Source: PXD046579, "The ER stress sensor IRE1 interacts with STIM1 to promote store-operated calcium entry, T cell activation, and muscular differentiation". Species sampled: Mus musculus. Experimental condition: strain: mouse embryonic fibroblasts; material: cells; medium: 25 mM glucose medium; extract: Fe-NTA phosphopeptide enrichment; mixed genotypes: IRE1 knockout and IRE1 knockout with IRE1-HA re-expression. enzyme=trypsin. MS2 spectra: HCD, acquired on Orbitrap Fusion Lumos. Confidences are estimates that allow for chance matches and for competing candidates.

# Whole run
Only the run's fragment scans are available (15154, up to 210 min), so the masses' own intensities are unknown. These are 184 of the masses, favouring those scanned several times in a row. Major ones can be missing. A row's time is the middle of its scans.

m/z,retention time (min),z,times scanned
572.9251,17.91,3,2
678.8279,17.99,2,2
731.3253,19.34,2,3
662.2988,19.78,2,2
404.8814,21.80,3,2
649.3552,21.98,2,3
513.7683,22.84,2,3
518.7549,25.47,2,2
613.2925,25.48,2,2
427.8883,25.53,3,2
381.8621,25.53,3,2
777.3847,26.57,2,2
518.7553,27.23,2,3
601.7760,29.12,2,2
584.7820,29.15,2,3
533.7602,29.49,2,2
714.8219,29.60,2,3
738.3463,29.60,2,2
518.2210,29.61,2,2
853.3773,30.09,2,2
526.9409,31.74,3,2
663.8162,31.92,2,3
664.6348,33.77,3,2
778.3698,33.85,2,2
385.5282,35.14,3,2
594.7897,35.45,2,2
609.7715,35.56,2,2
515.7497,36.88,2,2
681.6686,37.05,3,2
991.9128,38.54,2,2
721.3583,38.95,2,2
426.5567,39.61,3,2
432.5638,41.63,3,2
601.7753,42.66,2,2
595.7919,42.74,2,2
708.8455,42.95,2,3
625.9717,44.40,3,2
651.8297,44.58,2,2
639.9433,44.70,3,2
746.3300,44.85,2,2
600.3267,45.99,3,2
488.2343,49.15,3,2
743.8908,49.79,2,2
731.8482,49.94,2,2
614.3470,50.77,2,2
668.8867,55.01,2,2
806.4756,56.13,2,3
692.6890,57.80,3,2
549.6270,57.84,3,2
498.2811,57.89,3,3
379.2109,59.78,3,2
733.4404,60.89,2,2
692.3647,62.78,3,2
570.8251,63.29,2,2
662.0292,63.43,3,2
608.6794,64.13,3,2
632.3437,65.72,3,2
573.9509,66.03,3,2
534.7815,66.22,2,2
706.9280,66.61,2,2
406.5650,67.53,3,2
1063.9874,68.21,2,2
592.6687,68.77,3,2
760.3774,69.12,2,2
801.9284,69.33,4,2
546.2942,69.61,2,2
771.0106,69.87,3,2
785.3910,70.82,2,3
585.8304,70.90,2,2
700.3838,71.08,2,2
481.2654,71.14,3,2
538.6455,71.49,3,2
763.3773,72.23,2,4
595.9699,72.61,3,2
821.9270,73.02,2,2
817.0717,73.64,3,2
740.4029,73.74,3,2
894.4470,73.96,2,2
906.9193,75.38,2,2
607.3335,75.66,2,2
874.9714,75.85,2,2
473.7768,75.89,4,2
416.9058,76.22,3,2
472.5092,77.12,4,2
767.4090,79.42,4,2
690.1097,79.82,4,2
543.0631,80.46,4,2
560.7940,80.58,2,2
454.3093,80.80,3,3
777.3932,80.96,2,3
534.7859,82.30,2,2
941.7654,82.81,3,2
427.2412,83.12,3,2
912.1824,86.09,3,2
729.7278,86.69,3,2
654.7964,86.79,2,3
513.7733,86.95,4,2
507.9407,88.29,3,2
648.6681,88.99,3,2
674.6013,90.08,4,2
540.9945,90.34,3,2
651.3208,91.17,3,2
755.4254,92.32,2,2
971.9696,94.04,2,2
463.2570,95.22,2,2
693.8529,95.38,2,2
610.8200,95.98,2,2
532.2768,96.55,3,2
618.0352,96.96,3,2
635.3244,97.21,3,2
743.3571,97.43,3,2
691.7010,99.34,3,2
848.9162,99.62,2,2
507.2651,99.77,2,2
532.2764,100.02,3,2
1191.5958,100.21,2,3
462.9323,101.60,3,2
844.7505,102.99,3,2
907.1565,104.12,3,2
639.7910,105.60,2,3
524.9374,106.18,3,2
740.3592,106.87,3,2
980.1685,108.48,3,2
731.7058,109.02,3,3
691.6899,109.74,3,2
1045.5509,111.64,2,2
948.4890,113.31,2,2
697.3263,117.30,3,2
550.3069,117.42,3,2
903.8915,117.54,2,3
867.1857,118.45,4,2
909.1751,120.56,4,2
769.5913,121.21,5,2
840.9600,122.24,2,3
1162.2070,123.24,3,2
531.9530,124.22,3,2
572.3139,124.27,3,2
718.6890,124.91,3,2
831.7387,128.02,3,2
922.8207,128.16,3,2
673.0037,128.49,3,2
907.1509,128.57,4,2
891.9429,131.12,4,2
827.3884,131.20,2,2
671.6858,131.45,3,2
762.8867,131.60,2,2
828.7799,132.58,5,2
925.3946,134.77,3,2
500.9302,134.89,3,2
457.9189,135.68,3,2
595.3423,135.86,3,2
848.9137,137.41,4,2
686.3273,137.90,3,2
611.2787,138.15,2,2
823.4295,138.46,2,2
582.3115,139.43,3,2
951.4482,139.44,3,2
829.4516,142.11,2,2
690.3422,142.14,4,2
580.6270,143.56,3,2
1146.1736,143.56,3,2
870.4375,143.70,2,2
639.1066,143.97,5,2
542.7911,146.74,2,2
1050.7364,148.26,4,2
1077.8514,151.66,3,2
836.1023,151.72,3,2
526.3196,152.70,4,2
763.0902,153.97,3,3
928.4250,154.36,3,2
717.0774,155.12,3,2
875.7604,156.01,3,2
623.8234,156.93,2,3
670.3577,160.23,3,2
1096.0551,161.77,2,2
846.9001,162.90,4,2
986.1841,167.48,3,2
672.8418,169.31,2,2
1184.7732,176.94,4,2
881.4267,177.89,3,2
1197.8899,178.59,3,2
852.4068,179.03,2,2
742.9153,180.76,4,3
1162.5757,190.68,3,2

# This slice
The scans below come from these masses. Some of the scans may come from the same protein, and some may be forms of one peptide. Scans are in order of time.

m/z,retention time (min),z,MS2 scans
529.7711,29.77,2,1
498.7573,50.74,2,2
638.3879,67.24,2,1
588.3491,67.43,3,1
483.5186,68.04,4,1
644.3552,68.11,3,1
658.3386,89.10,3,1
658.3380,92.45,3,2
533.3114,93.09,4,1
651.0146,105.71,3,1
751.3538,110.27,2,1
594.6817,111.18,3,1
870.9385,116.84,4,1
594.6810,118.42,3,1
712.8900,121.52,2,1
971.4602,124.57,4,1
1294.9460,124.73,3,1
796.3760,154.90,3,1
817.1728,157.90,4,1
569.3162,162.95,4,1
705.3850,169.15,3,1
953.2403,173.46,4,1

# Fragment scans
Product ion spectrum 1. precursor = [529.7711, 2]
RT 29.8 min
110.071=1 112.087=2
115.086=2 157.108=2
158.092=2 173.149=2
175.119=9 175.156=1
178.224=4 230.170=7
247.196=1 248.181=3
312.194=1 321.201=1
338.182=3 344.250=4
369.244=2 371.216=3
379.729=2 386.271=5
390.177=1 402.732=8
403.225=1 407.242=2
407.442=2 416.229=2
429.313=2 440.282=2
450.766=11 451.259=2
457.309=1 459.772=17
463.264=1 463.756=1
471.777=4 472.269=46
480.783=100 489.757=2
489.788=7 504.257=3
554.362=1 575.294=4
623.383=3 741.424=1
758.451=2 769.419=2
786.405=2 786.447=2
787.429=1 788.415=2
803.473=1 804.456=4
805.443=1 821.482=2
Top candidate: none found

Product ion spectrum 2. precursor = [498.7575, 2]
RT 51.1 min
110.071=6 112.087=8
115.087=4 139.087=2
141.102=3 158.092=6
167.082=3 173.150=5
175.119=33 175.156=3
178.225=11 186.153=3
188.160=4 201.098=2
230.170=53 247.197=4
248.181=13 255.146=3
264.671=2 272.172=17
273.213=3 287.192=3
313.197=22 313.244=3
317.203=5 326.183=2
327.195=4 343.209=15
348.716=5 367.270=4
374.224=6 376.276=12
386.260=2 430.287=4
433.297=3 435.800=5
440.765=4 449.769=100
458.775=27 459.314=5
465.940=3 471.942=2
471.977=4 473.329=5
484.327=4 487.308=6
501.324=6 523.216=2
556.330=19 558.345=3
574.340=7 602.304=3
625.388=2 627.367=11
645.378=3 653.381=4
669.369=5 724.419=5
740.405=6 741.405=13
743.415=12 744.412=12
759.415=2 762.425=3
Top candidate: (+229.16)-SLAGS(+79.97)PR
Chance of being right: 0.90
Alternatives: none
Interpreted peaks: 112.087: imm(R-NH3), 158.092: y1-NH3, 175.119: y1, 230.170: cleaved tag, 255.146: y2-NH3, 272.172: y2, 317.203: b1, 430.287: b2, 449.769: precursor-H3PO4++, 473.329: a3, 501.324: b3, 558.345: b4, 627.367: b5-H3PO4, 724.419: b6-H3PO4

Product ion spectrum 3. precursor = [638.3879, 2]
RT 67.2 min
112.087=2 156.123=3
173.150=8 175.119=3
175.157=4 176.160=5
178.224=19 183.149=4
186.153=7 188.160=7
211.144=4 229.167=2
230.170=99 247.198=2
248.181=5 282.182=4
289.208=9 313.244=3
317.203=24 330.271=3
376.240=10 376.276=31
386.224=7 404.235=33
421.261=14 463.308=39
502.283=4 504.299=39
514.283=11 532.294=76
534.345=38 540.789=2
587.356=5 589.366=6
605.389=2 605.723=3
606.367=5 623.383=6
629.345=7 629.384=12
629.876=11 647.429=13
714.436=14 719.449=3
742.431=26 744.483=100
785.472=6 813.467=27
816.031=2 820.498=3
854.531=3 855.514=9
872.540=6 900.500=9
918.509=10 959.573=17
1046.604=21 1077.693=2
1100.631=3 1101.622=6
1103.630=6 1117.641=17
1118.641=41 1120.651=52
Top candidate: (+229.16)-SSQPLASK(+229.16)
Chance of being right: 0.99
Alternatives: none
Interpreted peaks: 183.149: int. PL-CO, 211.144: int. PL, 230.170: cleaved tag, 282.182: int. PLA, 289.208: a1, 317.203: b1, 376.240: a2, 376.276: y1, 386.224: b2-H2O, 404.235: b2, 463.308: y2, 504.299: a3, 514.283: b3-H2O, 532.294: b3, 534.345: y3, 629.345: b4, 629.384: precursor-H2O++, 629.876: precursor-NH3++, 647.429: y4, 714.436: a5, 742.431: b5, 744.483: y5, 785.472: a6, 813.467: b6, 854.531: y6-H2O, 855.514: y6-NH3, 872.540: y6, 900.500: b7, 959.573: y7

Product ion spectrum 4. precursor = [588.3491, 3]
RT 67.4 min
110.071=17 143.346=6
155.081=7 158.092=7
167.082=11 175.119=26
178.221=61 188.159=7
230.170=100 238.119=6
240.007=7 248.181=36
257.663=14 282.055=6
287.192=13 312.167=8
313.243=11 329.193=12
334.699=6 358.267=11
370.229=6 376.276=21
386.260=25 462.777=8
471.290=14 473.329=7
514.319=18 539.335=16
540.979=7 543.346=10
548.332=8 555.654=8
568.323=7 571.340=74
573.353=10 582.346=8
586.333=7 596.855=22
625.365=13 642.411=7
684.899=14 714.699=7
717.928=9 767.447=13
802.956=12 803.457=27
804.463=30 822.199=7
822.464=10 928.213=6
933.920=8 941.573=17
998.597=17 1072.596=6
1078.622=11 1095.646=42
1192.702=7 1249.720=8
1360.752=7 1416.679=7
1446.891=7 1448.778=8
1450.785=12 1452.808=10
Top candidate: (+229.16)-GVQGPPGPTGK(+229.16)PGR
Chance of being right: 0.99
Alternatives: none
Interpreted peaks: 155.081: int. GP, 158.092: y1-NH3, 175.119: y1, 230.170: cleaved tag, 287.192: b1, 312.167: y3-NH3, 329.193: y3, 358.267: a2, 386.260: b2, 462.777: y7-NH3++, 471.290: y7++, 514.319: b3, 543.346: a4, 548.332: y9++, 571.340: b4, 582.346: precursor-H2O+++, 596.855: y10++, 625.365: y11++, 717.928: b11++, 804.463: b7-H2O, 822.464: b7, 941.573: y7, 998.597: y8, 1078.622: y9-NH3, 1095.646: y9, 1192.702: y10, 1249.720: y11, 1360.752: y12-NH3

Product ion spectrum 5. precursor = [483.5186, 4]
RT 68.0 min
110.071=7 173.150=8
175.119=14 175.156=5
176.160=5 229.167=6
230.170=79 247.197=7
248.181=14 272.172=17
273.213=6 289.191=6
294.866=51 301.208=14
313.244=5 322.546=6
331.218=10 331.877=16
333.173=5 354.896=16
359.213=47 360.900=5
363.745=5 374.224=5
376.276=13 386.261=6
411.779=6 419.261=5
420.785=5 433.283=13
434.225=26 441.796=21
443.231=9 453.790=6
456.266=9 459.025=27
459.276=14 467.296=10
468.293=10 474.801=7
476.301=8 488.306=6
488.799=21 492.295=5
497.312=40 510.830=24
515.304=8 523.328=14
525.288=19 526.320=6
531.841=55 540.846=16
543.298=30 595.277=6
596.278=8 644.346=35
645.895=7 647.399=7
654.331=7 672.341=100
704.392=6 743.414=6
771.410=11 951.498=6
Top candidate: (+229.16)-EPSEVPT(+79.97)PK(+229.16)RPR
Chance of being right: 0.99
Alternatives: none
Interpreted peaks: 175.119: y1, 230.170: cleaved tag, 272.172: y2, 294.866: y5+++, 331.218: a1, 359.213: b1, 433.283: y5-NH3++, 441.796: y5++, 456.266: b2, 459.025: precursor-H3PO4++++, 459.276: precursor-H3PO4++++ isotope, 515.304: a3, 525.288: b3-H2O, 531.841: y7-H3PO4++, 543.298: b3, 644.346: a4, 645.895: y9-H3PO4++, 654.331: b4-H2O, 672.341: b4, 743.414: a5, 771.410: b5, 951.498: b7-H3PO4

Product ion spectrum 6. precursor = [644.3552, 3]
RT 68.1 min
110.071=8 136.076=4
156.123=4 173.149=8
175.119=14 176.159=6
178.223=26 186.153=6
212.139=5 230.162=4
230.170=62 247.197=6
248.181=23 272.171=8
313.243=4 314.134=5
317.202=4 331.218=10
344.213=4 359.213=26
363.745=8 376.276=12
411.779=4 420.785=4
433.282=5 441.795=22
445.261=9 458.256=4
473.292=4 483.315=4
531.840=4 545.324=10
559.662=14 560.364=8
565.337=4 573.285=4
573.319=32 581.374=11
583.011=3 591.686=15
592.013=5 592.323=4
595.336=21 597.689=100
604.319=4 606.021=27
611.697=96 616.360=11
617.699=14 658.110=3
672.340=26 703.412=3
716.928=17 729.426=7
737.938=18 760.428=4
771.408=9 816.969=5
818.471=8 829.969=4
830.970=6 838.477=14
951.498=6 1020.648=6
The same neutral mass as scan 5, in a different charge state and at about the same time. Recurring here: scan 5's b1, b4, b5, y1, y2 and y5++.
Top candidate: (+229.16)-EPSEVPT(+79.97)PK(+229.16)RPR
Chance of being right: 0.99
Alternatives: none
Interpreted peaks: 175.119: y1, 230.170: cleaved tag, 272.171: y2, 314.134: int. PSE, 331.218: a1, 359.213: b1, 433.282: y5-NH3++, 441.795: y5++, 483.315: y6-H3PO4++, 531.840: y7-H3PO4++, 581.374: y8-H3PO4++, 611.697: precursor-H3PO4+++, 672.340: b4, 703.412: b9-H3PO4++, 737.938: y11-H3PO4++, 771.408: b5, 951.498: b7-H3PO4

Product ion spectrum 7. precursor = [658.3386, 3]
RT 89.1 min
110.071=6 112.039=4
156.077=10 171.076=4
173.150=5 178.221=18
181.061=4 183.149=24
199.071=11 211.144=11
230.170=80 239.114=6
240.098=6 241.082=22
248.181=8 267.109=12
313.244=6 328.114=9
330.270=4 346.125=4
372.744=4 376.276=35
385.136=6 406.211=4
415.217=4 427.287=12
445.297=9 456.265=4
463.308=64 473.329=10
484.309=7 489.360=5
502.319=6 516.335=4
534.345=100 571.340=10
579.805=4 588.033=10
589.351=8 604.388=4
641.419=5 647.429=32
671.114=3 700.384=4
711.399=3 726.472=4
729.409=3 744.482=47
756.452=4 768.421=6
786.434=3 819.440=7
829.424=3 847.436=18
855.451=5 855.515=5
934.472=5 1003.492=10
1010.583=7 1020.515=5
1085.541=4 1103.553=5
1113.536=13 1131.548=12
Against scan 3, this peptide measures about 697.23 Da heavier. Recurring here: that scan's y1, y2, y3, y4 and y5.
Top candidate: (+42.01)-SESGSK(+229.16)SS(+79.97)QPLASK(+229.16)
Chance of being right: 0.80
Alternatives: (+42.01)-SESGSK(+229.16)S(+79.97)SQPLASK(+229.16) (prob. 0.10); (+42.01)-S(+79.97)ESGSK(+229.16)SSQPLASK(+229.16) (prob. 0.05)
The fragments leave the site open.
Interpreted peaks (best match): 183.149: int. PL-CO, 211.144: int. PL, 230.170: cleaved tag, 241.082: b2-H2O, 328.114: b3-H2O, 346.125: b3, 372.744: y5++, 376.276: y1, 385.136: b4-H2O, 415.217: b6-H2O++, 445.297: y2-H2O, 463.308: y2, 484.309: int. GSK(+229.16)-H2O, 502.319: int. GSK(+229.16), 516.335: y3-H2O, 534.345: y3, 589.351: int. SGSK(+229.16), 647.429: y4, 726.472: y5-H2O, 744.482: y5, 819.440: a6, 829.424: b6-H2O, 847.436: b6, 855.515: y6-NH3, 934.472: b7, 1003.492: b8-H3PO4, 1131.548: b9-H3PO4

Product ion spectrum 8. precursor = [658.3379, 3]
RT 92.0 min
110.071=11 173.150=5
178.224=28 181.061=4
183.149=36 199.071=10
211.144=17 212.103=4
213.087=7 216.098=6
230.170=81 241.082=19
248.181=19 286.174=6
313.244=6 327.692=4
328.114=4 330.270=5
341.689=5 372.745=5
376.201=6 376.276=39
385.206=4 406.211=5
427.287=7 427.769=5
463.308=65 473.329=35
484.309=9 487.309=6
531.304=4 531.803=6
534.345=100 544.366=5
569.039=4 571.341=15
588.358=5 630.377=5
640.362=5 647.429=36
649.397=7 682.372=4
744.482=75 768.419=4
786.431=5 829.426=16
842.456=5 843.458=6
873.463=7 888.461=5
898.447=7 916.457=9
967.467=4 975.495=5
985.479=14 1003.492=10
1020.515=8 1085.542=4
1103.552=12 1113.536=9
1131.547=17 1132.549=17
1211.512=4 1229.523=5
Against scan 3, the neutral mass is about 697.23 Da heavier. The peaks in common include scan 3's y1, y2, y3, y4 and y5. Shifted by that mass: scan 3's b3 to 1229.523 (b9 here).
Top candidate: (+42.01)-S(+79.97)ESGSK(+229.16)SSQPLASK(+229.16)
Chance of being right: 0.55
Alternatives: (+42.01)-SES(+79.97)GSK(+229.16)SSQPLASK(+229.16) (prob. 0.15); (+42.01)-SESGS(+79.97)K(+229.16)SSQPLASK(+229.16) (prob. 0.10); (+42.01)-SESGSK(+229.16)S(+79.97)SQPLASK(+229.16) (prob. 0.10)
The fragments leave the site open.
Interpreted peaks (best match): 183.149: int. PL-CO, 211.144: int. PL, 216.098: int. SQ, 230.170: cleaved tag, 241.082: b2-H3PO4, 328.114: b3-H3PO4, 372.745: y5++, 376.276: y1, 427.769: y6-H2O++, 463.308: y2, 534.345: y3, 647.429: y4, 744.482: y5, 829.426: b6-H3PO4, 916.457: b7-H3PO4, 1003.492: b8-H3PO4, 1131.547: b9-H3PO4, 1132.549: b9-H3PO4 isotope, 1211.512: b9-H2O, 1229.523: b9

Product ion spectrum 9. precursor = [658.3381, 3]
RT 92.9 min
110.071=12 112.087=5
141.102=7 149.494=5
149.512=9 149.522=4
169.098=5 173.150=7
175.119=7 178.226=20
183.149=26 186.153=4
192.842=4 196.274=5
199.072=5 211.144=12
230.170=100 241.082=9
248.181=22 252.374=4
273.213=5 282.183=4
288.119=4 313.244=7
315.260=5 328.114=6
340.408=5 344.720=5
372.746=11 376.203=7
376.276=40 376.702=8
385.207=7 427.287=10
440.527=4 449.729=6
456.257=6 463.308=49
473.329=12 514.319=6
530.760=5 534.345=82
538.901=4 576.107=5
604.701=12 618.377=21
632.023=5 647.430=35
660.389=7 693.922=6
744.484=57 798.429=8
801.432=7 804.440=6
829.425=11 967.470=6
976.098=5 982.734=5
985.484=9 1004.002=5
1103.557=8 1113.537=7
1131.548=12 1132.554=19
Top candidate: (+42.01)-S(+79.97)ESGSK(+229.16)SSQPLASK(+229.16)
Chance of being right: 0.30
Alternatives: (+42.01)-SES(+79.97)GSK(+229.16)SSQPLASK(+229.16) (prob. 0.25); (+42.01)-SESGSK(+229.16)S(+79.97)SQPLASK(+229.16) (prob. 0.15); (+42.01)-SESGS(+79.97)K(+229.16)SSQPLASK(+229.16) (prob. 0.10)
The fragments leave the site open.
Interpreted peaks (best match): 230.170: cleaved tag, 241.082: b2-H3PO4, 282.183: int. PLA, 328.114: b3-H3PO4, 372.746: y5++, 376.276: y1, 463.308: y2, 534.345: y3, 647.430: y4, 660.389: int. K(+229.16)SSQ, 693.922: y9-NH3++, 744.484: y5, 829.425: b6-H3PO4, 1131.548: b9-H3PO4

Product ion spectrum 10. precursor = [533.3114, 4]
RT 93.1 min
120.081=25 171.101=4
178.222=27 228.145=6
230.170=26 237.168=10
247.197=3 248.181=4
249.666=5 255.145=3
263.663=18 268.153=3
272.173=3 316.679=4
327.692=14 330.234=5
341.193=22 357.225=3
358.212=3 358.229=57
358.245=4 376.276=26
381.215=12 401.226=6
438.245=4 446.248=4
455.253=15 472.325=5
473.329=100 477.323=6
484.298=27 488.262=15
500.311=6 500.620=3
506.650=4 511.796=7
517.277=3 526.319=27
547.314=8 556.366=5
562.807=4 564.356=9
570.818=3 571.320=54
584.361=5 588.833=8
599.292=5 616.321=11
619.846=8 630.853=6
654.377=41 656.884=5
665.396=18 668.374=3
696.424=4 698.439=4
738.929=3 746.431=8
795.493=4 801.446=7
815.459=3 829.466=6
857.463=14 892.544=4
Top candidate: (+229.16)-QPAQFPSRPPPPQPK(+229.16)
Chance of being right: 0.99
Alternatives: none
Interpreted peaks: 120.081: imm(F), 230.170: cleaved tag, 237.168: y2++, 330.234: a1, 341.193: int. PSR, 358.229: b1, 376.276: y1, 438.245: int. PSRP, 473.329: y2, 488.262: int. FPSR, 517.277: int. PPPPQ, 526.319: b3, 562.807: b8-NH3++, 571.320: b8++, 584.361: y3-NH3, 619.846: b9++, 654.377: b4, 656.884: y10-NH3++, 665.396: y10++, 668.374: b10++, 698.439: y4, 738.929: y11++, 795.493: y5, 801.446: b5, 892.544: y6

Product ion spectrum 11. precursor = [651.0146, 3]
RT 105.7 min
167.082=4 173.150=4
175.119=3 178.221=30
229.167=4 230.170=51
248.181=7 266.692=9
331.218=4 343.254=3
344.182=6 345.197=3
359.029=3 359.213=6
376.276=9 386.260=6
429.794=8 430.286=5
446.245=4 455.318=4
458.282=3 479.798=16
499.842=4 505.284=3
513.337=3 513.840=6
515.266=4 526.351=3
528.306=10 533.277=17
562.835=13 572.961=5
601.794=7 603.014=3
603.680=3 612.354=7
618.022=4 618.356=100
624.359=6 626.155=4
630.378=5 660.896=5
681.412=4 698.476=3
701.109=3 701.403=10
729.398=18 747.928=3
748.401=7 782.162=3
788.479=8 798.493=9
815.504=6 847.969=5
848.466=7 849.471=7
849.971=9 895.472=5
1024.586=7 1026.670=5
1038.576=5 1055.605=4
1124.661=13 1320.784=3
Top candidate: (+229.16)-ESSPVPS(+79.97)PTLDRK(+229.16)
Chance of being right: 0.99
Alternatives: none
Interpreted peaks: 230.170: cleaved tag, 266.692: y2++, 331.218: a1, 359.213: b1, 376.276: y1, 446.245: b2, 479.798: y6++, 505.284: a3, 515.266: b3-H2O, 533.277: b3, 562.835: y8-H3PO4++, 618.356: precursor-H3PO4+++, 630.378: y3-NH3, 660.896: y10-H3PO4++, 701.403: a5, 729.398: b5, 747.928: y12-H3PO4++, 895.472: b7-H3PO4, 1124.661: y8-H3PO4, 1320.784: y10-H3PO4

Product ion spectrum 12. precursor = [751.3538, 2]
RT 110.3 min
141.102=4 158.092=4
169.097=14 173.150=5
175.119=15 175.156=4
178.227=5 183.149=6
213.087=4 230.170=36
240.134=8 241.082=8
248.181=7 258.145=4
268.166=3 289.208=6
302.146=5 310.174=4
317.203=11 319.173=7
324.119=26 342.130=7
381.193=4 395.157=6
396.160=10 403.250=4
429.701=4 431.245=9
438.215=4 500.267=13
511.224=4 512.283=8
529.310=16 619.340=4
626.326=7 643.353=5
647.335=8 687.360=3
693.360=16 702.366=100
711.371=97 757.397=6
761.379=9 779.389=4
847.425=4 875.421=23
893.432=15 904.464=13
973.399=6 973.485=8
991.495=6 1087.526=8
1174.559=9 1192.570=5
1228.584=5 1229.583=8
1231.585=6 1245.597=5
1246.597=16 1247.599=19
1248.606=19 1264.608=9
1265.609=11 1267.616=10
Top candidate: (+229.16)-SNS(+79.97)FNNPLGSR
Chance of being right: 0.99
Alternatives: none
Interpreted peaks: 158.092: y1-NH3, 175.119: y1, 230.170: cleaved tag, 240.134: int. LGS-H2O, 258.145: int. LGS, 268.166: int. PLG, 289.208: a1, 302.146: y3-NH3, 317.203: b1, 319.173: y3, 403.250: a2, 431.245: b2, 500.267: b3-H3PO4, 512.283: y5-NH3, 529.310: y5, 626.326: y6-NH3, 643.353: y6, 647.335: b4-H3PO4, 702.366: precursor-H3PO4++, 757.397: y7, 761.379: b5-H3PO4, 875.421: b6-H3PO4, 904.464: y8, 973.399: b6, 973.485: y9-H3PO4, 1087.526: y10-H3PO4

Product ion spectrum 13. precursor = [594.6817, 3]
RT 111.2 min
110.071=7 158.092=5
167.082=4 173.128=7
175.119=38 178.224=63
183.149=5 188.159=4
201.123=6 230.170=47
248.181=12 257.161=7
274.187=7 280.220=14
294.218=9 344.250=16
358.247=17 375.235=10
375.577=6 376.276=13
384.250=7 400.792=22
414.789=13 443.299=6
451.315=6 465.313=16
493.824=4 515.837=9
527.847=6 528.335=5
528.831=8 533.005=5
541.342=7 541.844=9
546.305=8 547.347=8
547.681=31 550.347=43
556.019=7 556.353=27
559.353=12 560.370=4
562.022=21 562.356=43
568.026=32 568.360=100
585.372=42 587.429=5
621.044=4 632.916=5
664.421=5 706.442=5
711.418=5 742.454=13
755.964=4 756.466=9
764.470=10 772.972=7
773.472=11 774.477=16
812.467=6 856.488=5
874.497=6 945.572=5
Top candidate: (+229.16)-K(+229.16)QITTS(+79.97)PITVR
Chance of being right: 0.98
Alternatives: none
Interpreted peaks: 158.092: y1-NH3, 175.119: y1, 230.170: cleaved tag, 257.161: y2-NH3, 274.187: y2, 294.218: b1++, 358.247: b2++, 375.235: y3, 414.789: b3++, 465.313: b4++, 515.837: b5++, 550.347: b6-H3PO4++, 562.022: precursor-H3PO4+++, 585.372: y5, 587.429: b1, 856.488: y8-H3PO4

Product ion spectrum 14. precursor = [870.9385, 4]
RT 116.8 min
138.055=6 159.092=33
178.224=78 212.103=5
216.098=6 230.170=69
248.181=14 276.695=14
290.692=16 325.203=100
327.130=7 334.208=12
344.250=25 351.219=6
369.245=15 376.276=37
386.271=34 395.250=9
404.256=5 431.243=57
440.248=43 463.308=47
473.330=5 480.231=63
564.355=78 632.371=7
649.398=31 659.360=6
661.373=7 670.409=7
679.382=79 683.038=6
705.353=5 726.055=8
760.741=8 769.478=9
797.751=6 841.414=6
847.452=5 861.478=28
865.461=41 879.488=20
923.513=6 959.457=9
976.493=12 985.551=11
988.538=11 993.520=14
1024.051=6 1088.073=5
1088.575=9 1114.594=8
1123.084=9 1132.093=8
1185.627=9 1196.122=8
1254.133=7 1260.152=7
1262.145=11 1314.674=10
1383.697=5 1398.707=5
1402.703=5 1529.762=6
Top candidate: (+229.16)-RPPS(+79.97)PDPNTK(+229.16)VSEEAESQQWDTSK(+229.16)
Chance of being right: 0.98
Alternatives: none
Interpreted peaks: 159.092: imm(W), 212.103: int. PN, 216.098: int. NT, 230.170: cleaved tag, 290.692: b3++, 325.203: b4-H3PO4++, 327.130: int. DPN, 376.276: y1, 386.271: b1, 431.243: b6-H3PO4++, 463.308: y2, 480.231: b6++, 564.355: y3, 649.398: b4-H3PO4, 661.373: y4-H2O, 670.409: int. PNTK(+229.16), 679.382: y4, 769.478: int. PNTK(+229.16)V, 847.452: y5-H2O, 861.478: b6-H3PO4, 865.461: y5, 923.513: b13-H3PO4++, 959.457: b6, 976.493: y6-NH3, 993.520: y6, 1088.073: b16-H3PO4++, 1088.575: b16-H3PO4++ isotope

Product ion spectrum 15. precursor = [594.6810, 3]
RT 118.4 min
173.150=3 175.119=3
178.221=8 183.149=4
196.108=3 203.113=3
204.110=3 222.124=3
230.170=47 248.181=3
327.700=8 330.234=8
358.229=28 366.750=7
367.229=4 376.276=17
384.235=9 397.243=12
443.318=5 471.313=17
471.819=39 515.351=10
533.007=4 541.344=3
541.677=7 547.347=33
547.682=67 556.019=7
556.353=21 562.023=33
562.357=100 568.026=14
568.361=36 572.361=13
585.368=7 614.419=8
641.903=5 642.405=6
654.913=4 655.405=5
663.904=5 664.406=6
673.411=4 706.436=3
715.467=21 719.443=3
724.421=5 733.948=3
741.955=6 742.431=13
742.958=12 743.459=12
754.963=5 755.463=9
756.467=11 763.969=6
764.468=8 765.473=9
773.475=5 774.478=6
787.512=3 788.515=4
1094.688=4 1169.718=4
Top candidate: (+229.16)-QITTS(+79.97)PITVRK(+229.16)
Chance of being right: 0.98
Alternatives: none
Interpreted peaks: 230.170: cleaved tag, 330.234: a1, 358.229: b1, 366.750: y4++, 376.276: y1, 443.318: a2, 471.313: b2, 471.819: y6++, 515.351: y2-NH3, 562.023: precursor-H3PO4+++, 572.361: b3, 614.419: y3-NH3, 673.411: b4, 715.467: y4-NH3, 742.431: b5-H3PO4

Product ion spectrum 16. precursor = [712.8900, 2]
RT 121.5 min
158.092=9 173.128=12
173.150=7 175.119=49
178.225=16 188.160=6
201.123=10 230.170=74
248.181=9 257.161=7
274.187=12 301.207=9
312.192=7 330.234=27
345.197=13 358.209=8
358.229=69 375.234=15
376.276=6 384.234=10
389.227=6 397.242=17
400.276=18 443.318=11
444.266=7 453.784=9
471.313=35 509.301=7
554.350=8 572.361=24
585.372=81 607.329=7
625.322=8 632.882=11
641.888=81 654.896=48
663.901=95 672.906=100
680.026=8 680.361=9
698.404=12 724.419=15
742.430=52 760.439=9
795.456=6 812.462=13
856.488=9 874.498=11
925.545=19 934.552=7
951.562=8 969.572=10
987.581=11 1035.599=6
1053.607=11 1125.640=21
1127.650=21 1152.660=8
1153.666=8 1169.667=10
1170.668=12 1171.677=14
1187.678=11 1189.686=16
Compared with scan 15, this peptide measures about 357.26 Da lighter. Recurring here: scan 15's b1, b2 and b3.
Top candidate: (+229.16)-QITTS(+79.97)PITVR
Chance of being right: 0.95
Alternatives: none
Interpreted peaks: 158.092: y1-NH3, 173.128: int. TV-CO, 175.119: y1, 201.123: int. TV, 230.170: cleaved tag, 257.161: y2-NH3, 274.187: y2, 312.192: int. PIT, 330.234: a1, 358.209: y3-NH3, 358.229: b1, 375.234: y3, 443.318: a2, 471.313: b2, 554.350: b3-H2O, 572.361: b3, 585.372: y5, 663.901: precursor-H3PO4++, 742.430: b5-H3PO4, 856.488: y8-H3PO4, 969.572: y9-H3PO4, 1053.607: b8-H3PO4

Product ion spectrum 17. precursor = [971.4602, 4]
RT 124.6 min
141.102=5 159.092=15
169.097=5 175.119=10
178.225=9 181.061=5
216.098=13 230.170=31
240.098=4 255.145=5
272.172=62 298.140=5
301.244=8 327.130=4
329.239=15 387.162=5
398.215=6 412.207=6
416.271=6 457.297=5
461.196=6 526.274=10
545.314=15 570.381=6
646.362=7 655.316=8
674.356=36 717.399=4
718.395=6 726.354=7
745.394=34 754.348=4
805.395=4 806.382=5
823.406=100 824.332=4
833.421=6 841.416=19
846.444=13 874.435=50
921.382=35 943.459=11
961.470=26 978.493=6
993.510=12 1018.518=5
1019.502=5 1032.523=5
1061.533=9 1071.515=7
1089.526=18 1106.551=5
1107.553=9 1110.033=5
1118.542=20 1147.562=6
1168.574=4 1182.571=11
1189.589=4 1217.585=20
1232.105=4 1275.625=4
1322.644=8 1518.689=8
Top candidate: (+229.16)-VSEEAESQQWDTSK(+229.16)GDQVSQNGLPAEQGS(+79.97)PR
Chance of being right: 0.99
Alternatives: none
Interpreted peaks: 141.102: int. PA-CO, 159.092: imm(W), 169.097: int. PA, 175.119: y1, 216.098: int. SQ, 230.170: cleaved tag, 255.145: y2-NH3, 272.172: y2, 298.140: int. PAE, 301.244: a1, 329.239: b1, 387.162: int. SQNG, 398.215: y4-H3PO4, 412.207: y8-H3PO4++, 416.271: b2, 461.196: y8++, 526.274: y5-H3PO4, 545.314: b3, 646.362: a4, 655.316: y6-H3PO4, 674.356: b4, 717.399: a5, 726.354: y18+++, 745.394: b5, 823.406: y8-H3PO4, 824.332: y7, 846.444: a6, 874.435: b6, 921.382: y8, 943.459: b7-H2O, 961.470: b7, 993.510: y10-H3PO4, 1032.523: b14++, 1061.533: a8, 1071.515: b8-H2O, 1089.526: b8, 1107.553: y11-H3PO4, 1110.033: b16-NH3++, 1118.542: b16++, 1182.571: b17++, 1189.589: a9, 1217.585: b9, 1232.105: b18++, 1275.625: b19++, 1322.644: y13-H3PO4, 1518.689: b11

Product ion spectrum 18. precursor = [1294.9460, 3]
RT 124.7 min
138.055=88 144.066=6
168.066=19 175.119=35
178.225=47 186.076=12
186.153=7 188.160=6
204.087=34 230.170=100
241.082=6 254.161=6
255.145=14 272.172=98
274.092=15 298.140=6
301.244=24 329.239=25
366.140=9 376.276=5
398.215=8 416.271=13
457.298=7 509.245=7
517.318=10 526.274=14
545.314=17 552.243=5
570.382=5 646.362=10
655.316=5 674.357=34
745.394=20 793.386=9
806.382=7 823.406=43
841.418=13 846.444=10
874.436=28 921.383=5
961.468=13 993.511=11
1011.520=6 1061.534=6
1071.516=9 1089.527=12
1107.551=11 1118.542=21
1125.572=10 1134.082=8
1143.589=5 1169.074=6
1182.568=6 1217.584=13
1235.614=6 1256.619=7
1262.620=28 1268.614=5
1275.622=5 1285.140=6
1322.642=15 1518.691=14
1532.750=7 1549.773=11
Same neutral mass as scan 17, at another charge and at about the same time. The peaks in common include that scan's b9, b11, b16++, b17++, b19++, y1, y2 and y8.
Top candidate: (+229.16)-VSEEAESQQWDTSK(+229.16)GDQVSQNGLPAEQGS(+79.97)PR
Chance of being right: 0.99
Alternatives: none
Interpreted peaks: 175.119: y1, 230.170: cleaved tag, 254.161: y2-H2O, 255.145: y2-NH3, 272.172: y2, 298.140: int. PAE, 301.244: a1, 329.239: b1, 398.215: y4-H3PO4, 416.271: b2, 517.318: a3, 526.274: y5-H3PO4, 545.314: b3, 646.362: a4, 655.316: y6-H3PO4, 674.357: b4, 745.394: b5, 823.406: y8-H3PO4, 846.444: a6, 874.436: b6, 921.383: y8, 961.468: b7, 993.511: y10-H3PO4, 1061.534: a8, 1071.516: b8-H2O, 1089.527: b8, 1107.551: y11-H3PO4, 1118.542: b16++, 1134.082: y20-H3PO4++, 1182.568: b17++, 1217.584: b9, 1235.614: y12-H3PO4, 1275.622: b19++, 1322.642: y13-H3PO4, 1518.691: b11, 1549.773: y15-H3PO4

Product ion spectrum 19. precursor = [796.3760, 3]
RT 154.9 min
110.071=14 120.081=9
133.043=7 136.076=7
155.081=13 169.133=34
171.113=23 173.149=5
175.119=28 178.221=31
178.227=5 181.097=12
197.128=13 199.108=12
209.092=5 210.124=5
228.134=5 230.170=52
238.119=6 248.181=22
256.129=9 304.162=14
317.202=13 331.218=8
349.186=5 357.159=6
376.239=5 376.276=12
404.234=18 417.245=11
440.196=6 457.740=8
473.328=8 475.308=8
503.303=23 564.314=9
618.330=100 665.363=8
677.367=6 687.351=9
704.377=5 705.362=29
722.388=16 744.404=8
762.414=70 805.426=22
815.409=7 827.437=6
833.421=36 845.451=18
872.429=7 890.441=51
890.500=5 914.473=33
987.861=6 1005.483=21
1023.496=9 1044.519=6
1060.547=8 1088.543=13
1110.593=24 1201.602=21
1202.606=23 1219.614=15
Top candidate: (+229.16)-SSVDSQGPTPVC(+57.02)T(+79.97)PTFLER
Chance of being right: 0.95
Alternatives: none
Interpreted peaks: 120.081: imm(F), 133.043: imm(C(cam)), 155.081: int. GP, 169.133: int. PV-CO, 171.113: int. PT-CO, 175.119: y1, 181.097: int. PT-H2O, 197.128: int. PV, 199.108: int. PT, 230.170: cleaved tag, 238.119: int. GPT-H2O, 256.129: int. GPT, 304.162: y2, 317.202: b1, 357.159: int. PVC(+57.02), 376.239: a2, 404.234: b2, 417.245: y3, 475.308: a3, 503.303: b3, 564.314: y4, 618.330: b4, 665.363: y5, 677.367: a5, 687.351: b5-H2O, 705.362: b5, 744.404: y6-H2O, 762.414: y6, 805.426: a6, 815.409: b6-H2O, 833.421: b6, 845.451: y7-H3PO4, 872.429: b7-H2O, 890.441: b7, 1005.483: y8-H3PO4, 1060.547: a9, 1088.543: b9, 1201.602: y10-H3PO4, 1202.606: y10-H3PO4 isotope

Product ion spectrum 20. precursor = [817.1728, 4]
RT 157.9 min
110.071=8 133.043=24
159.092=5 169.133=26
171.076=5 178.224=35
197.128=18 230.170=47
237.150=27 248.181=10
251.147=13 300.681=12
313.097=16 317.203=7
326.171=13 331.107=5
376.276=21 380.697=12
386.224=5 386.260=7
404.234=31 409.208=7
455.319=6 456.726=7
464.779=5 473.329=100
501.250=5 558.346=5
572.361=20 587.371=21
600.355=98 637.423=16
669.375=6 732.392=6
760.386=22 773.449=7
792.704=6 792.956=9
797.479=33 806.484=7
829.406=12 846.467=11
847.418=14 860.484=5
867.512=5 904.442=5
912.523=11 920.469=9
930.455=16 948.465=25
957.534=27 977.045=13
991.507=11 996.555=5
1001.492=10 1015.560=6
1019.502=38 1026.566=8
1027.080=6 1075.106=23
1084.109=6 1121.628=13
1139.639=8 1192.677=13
Top candidate: (+229.16)-SSPVC(+57.02)STAPVETEPK(+229.16)LS(+79.97)PSWNPK(+229.16)
Chance of being right: 0.99
Alternatives: none
Interpreted peaks: 133.043: imm(C(cam)), 159.092: imm(W), 169.133: int. PV-CO, 197.128: int. PV, 230.170: cleaved tag, 317.203: b1, 326.171: int. PVE, 376.276: y1, 386.224: b2-H2O, 404.234: b2, 455.319: y2-H2O, 473.329: y2, 572.361: a4, 587.371: y3, 600.355: b4, 732.392: a5, 760.386: b5, 773.449: y4, 797.479: y10-H3PO4++, 829.406: b6-H2O, 846.467: y10++, 847.418: b6, 860.484: y5, 912.523: y12-H3PO4++, 920.469: a7, 930.455: b7-H2O, 948.465: b7, 957.534: y6, 977.045: y13-H3PO4++, 991.507: a8, 1001.492: b8-H2O, 1019.502: b8, 1026.566: y7-H3PO4, 1075.106: y15-H3PO4++, 1139.639: y8-H3PO4

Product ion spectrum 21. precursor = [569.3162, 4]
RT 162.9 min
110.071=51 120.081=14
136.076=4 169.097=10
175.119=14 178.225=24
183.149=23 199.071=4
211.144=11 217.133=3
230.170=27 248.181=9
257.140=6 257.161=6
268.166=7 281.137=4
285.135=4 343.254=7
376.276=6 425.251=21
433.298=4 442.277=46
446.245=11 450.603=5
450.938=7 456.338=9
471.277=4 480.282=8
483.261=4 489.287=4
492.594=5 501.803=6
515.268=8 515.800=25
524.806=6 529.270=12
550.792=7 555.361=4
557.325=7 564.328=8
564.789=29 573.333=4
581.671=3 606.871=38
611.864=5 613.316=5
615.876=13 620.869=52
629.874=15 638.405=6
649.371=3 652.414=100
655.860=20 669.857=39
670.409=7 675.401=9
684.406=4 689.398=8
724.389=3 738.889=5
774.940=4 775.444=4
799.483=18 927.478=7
Top candidate: (+229.16)-TDS(+79.97)SK(+229.16)APLHFPIPAVR
Chance of being right: 0.80
Alternatives: (+229.16)-TDSS(+79.97)K(+229.16)APLHFPIPAVR (prob. 0.15)
The fragments leave the site open.
Interpreted peaks (best match): 110.071: imm(H), 120.081: imm(F), 169.097: int. AP, 175.119: y1, 183.149: int. PL-CO, 211.144: int. PL, 230.170: cleaved tag, 257.140: int. HF-CO, 257.161: y2-NH3, 268.166: int. PAV, 285.135: int. HF, 425.251: y4-NH3, 442.277: y4, 446.245: b2, 480.282: b5-H3PO4++, 492.594: b9+++, 515.268: b3-H3PO4, 515.800: b6-H3PO4++, 529.270: b5++, 555.361: y5, 564.328: b7-H3PO4++, 564.789: b6++, 613.316: b7++, 620.869: b8-H3PO4++, 652.414: y6, 669.857: b8++, 689.398: b9-H3PO4++, 799.483: y7

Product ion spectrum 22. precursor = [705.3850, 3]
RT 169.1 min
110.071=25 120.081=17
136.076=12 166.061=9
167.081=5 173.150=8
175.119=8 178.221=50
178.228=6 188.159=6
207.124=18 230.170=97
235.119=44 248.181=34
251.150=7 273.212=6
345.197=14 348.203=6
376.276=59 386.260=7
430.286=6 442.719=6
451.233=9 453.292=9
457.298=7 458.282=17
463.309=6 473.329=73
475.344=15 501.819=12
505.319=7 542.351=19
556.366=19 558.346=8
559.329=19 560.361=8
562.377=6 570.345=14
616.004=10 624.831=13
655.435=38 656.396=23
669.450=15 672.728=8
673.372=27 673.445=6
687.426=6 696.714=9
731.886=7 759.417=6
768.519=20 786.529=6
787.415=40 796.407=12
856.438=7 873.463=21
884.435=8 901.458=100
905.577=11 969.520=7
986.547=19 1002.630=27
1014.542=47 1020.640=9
Top candidate: (+229.16)-DLTNNNIPHLLS(+79.97)PK(+229.16)
Chance of being right: 0.99
Alternatives: none
Interpreted peaks: 110.071: imm(H), 207.124: int. PH-CO, 230.170: cleaved tag, 235.119: int. PH, 251.150: int. HL, 345.197: b1, 348.203: int. IPH, 376.276: y1, 430.286: a2, 453.292: y6-H3PO4++, 458.282: b2, 473.329: y2, 501.819: y7-H3PO4++, 542.351: y3-H3PO4, 559.329: b3, 624.831: b9++, 655.435: y4-H3PO4, 672.728: precursor-H3PO4+++, 673.372: b4, 759.417: a5, 768.519: y5-H3PO4, 787.415: b5, 873.463: a6, 884.435: b6-NH3, 901.458: b6, 905.577: y6-H3PO4, 986.547: a7, 1002.630: y7-H3PO4, 1014.542: b7

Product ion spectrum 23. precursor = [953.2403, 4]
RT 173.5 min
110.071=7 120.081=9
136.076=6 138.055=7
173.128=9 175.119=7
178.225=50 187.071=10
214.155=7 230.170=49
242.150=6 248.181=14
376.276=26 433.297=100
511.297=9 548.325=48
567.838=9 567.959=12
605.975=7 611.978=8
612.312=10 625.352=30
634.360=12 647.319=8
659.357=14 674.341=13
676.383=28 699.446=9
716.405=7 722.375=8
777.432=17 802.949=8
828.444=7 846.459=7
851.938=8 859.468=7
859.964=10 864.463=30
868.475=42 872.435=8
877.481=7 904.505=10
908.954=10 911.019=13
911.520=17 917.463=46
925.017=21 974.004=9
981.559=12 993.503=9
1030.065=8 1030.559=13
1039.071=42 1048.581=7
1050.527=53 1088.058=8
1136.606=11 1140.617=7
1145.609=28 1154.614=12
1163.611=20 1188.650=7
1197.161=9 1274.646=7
Top candidate: (+229.16)-RAQRPNS(+79.97)LDLSATNILDGSSIQIGESTQDGK(+229.16)
Chance of being right: 0.99
Alternatives: none
Interpreted peaks: 187.071: int. GE, 214.155: int. IQ-CO, 230.170: cleaved tag, 242.150: int. IQ, 376.276: y1, 433.297: y2, 511.297: b7-H3PO4++, 548.325: y3, 567.838: b8-H3PO4++, 611.978: b14+++, 612.312: b14+++ isotope, 625.352: b9-H3PO4++, 659.357: y4-NH3, 674.341: b9++, 676.383: y4, 722.375: b10-NH3++, 777.432: y5, 846.459: y6-H2O, 864.463: y6, 868.475: b14-H3PO4++, 908.954: b14-NH3++, 917.463: b14++, 925.017: b15-H3PO4++, 974.004: b15++, 981.559: b16-H3PO4++, 993.503: y7, 1039.071: b17-H3PO4++, 1050.527: y8, 1088.058: b17++, 1145.609: y9-H2O, 1154.614: b20-H3PO4++, 1163.611: y9, 1274.646: y10-NH3

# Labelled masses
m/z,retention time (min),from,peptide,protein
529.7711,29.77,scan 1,unknown,-
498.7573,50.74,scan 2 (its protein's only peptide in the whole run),(+229.16)-SLAGS(+79.97)PR,Bcl6 (rests on one peptide)
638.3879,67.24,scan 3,(+229.16)-SSQPLASK(+229.16),Hmga1
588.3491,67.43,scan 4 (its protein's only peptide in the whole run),(+229.16)-GVQGPPGPTGK(+229.16)PGR,Col5a1 (rests on one peptide)
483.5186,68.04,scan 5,(+229.16)-EPSEVPT(+79.97)PK(+229.16)RPR,Hmga1
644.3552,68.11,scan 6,(+229.16)-EPSEVPT(+79.97)PK(+229.16)RPR,Hmga1
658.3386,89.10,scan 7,(+42.01)-SESGSK(+229.16)SS(+79.97)QPLASK(+229.16) (site uncertain),Hmga1
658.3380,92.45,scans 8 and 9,(+42.01)-S(+79.97)ESGSK(+229.16)SSQPLASK(+229.16) (site uncertain),Hmga1
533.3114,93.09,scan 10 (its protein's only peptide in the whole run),(+229.16)-QPAQFPSRPPPPQPK(+229.16),Adam9 (rests on one peptide)
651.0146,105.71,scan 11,(+229.16)-ESSPVPS(+79.97)PTLDRK(+229.16),Sptbn1
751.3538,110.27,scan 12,(+229.16)-SNS(+79.97)FNNPLGSR,Lats1
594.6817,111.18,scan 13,(+229.16)-K(+229.16)QITTS(+79.97)PITVR,Lats1
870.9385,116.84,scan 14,(+229.16)-RPPS(+79.97)PDPNTK(+229.16)VSEEAESQQWDTSK(+229.16),Sptbn1
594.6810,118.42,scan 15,(+229.16)-QITTS(+79.97)PITVRK(+229.16),Lats1
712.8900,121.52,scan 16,(+229.16)-QITTS(+79.97)PITVR,Lats1
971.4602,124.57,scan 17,(+229.16)-VSEEAESQQWDTSK(+229.16)GDQVSQNGLPAEQGS(+79.97)PR,Sptbn1
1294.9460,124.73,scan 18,(+229.16)-VSEEAESQQWDTSK(+229.16)GDQVSQNGLPAEQGS(+79.97)PR,Sptbn1
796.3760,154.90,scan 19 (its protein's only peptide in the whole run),(+229.16)-SSVDSQGPTPVC(+57.02)T(+79.97)PTFLER,Nifk (rests on one peptide)
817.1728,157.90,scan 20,(+229.16)-SSPVC(+57.02)STAPVETEPK(+229.16)LS(+79.97)PSWNPK(+229.16),Atg2b
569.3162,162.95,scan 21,(+229.16)-TDS(+79.97)SK(+229.16)APLHFPIPAVR (site uncertain),Atg2b
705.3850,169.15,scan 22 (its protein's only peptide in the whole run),(+229.16)-DLTNNNIPHLLS(+79.97)PK(+229.16),Cdkl5 (rests on one peptide)
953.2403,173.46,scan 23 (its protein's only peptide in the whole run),(+229.16)-RAQRPNS(+79.97)LDLSATNILDGSSIQIGESTQDGK(+229.16),Bmpr2 (rests on one peptide)

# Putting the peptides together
- Scans 3, 5, 6, 7, 8 and 9: 3 peptides of High mobility group protein HMG-I/HMG-Y (Hmga1, P17095). These scans cover residues 2-15 and 47-58 of its 107 residues.
- Scans 11, 14, 17 and 18: 3 peptides of Spectrin beta chain, non-erythrocytic 1 (Sptbn1, Q62261). These scans cover residues 2099-2139 and 2162-2174 of its 2363 residues.
- Scans 12, 13, 15 and 16: 4 peptides of Serine/threonine-protein kinase LATS1 (Lats1, Q8BYR2). These scans cover residues 461-471 and 607-618 of its 1129 residues.
- Scans 20 and 21: 2 peptides of Autophagy-related protein 2 homolog B (Atg2b, Q80XK6). These scans cover residues 239-261 and 1531-1546 of its 2075 residues.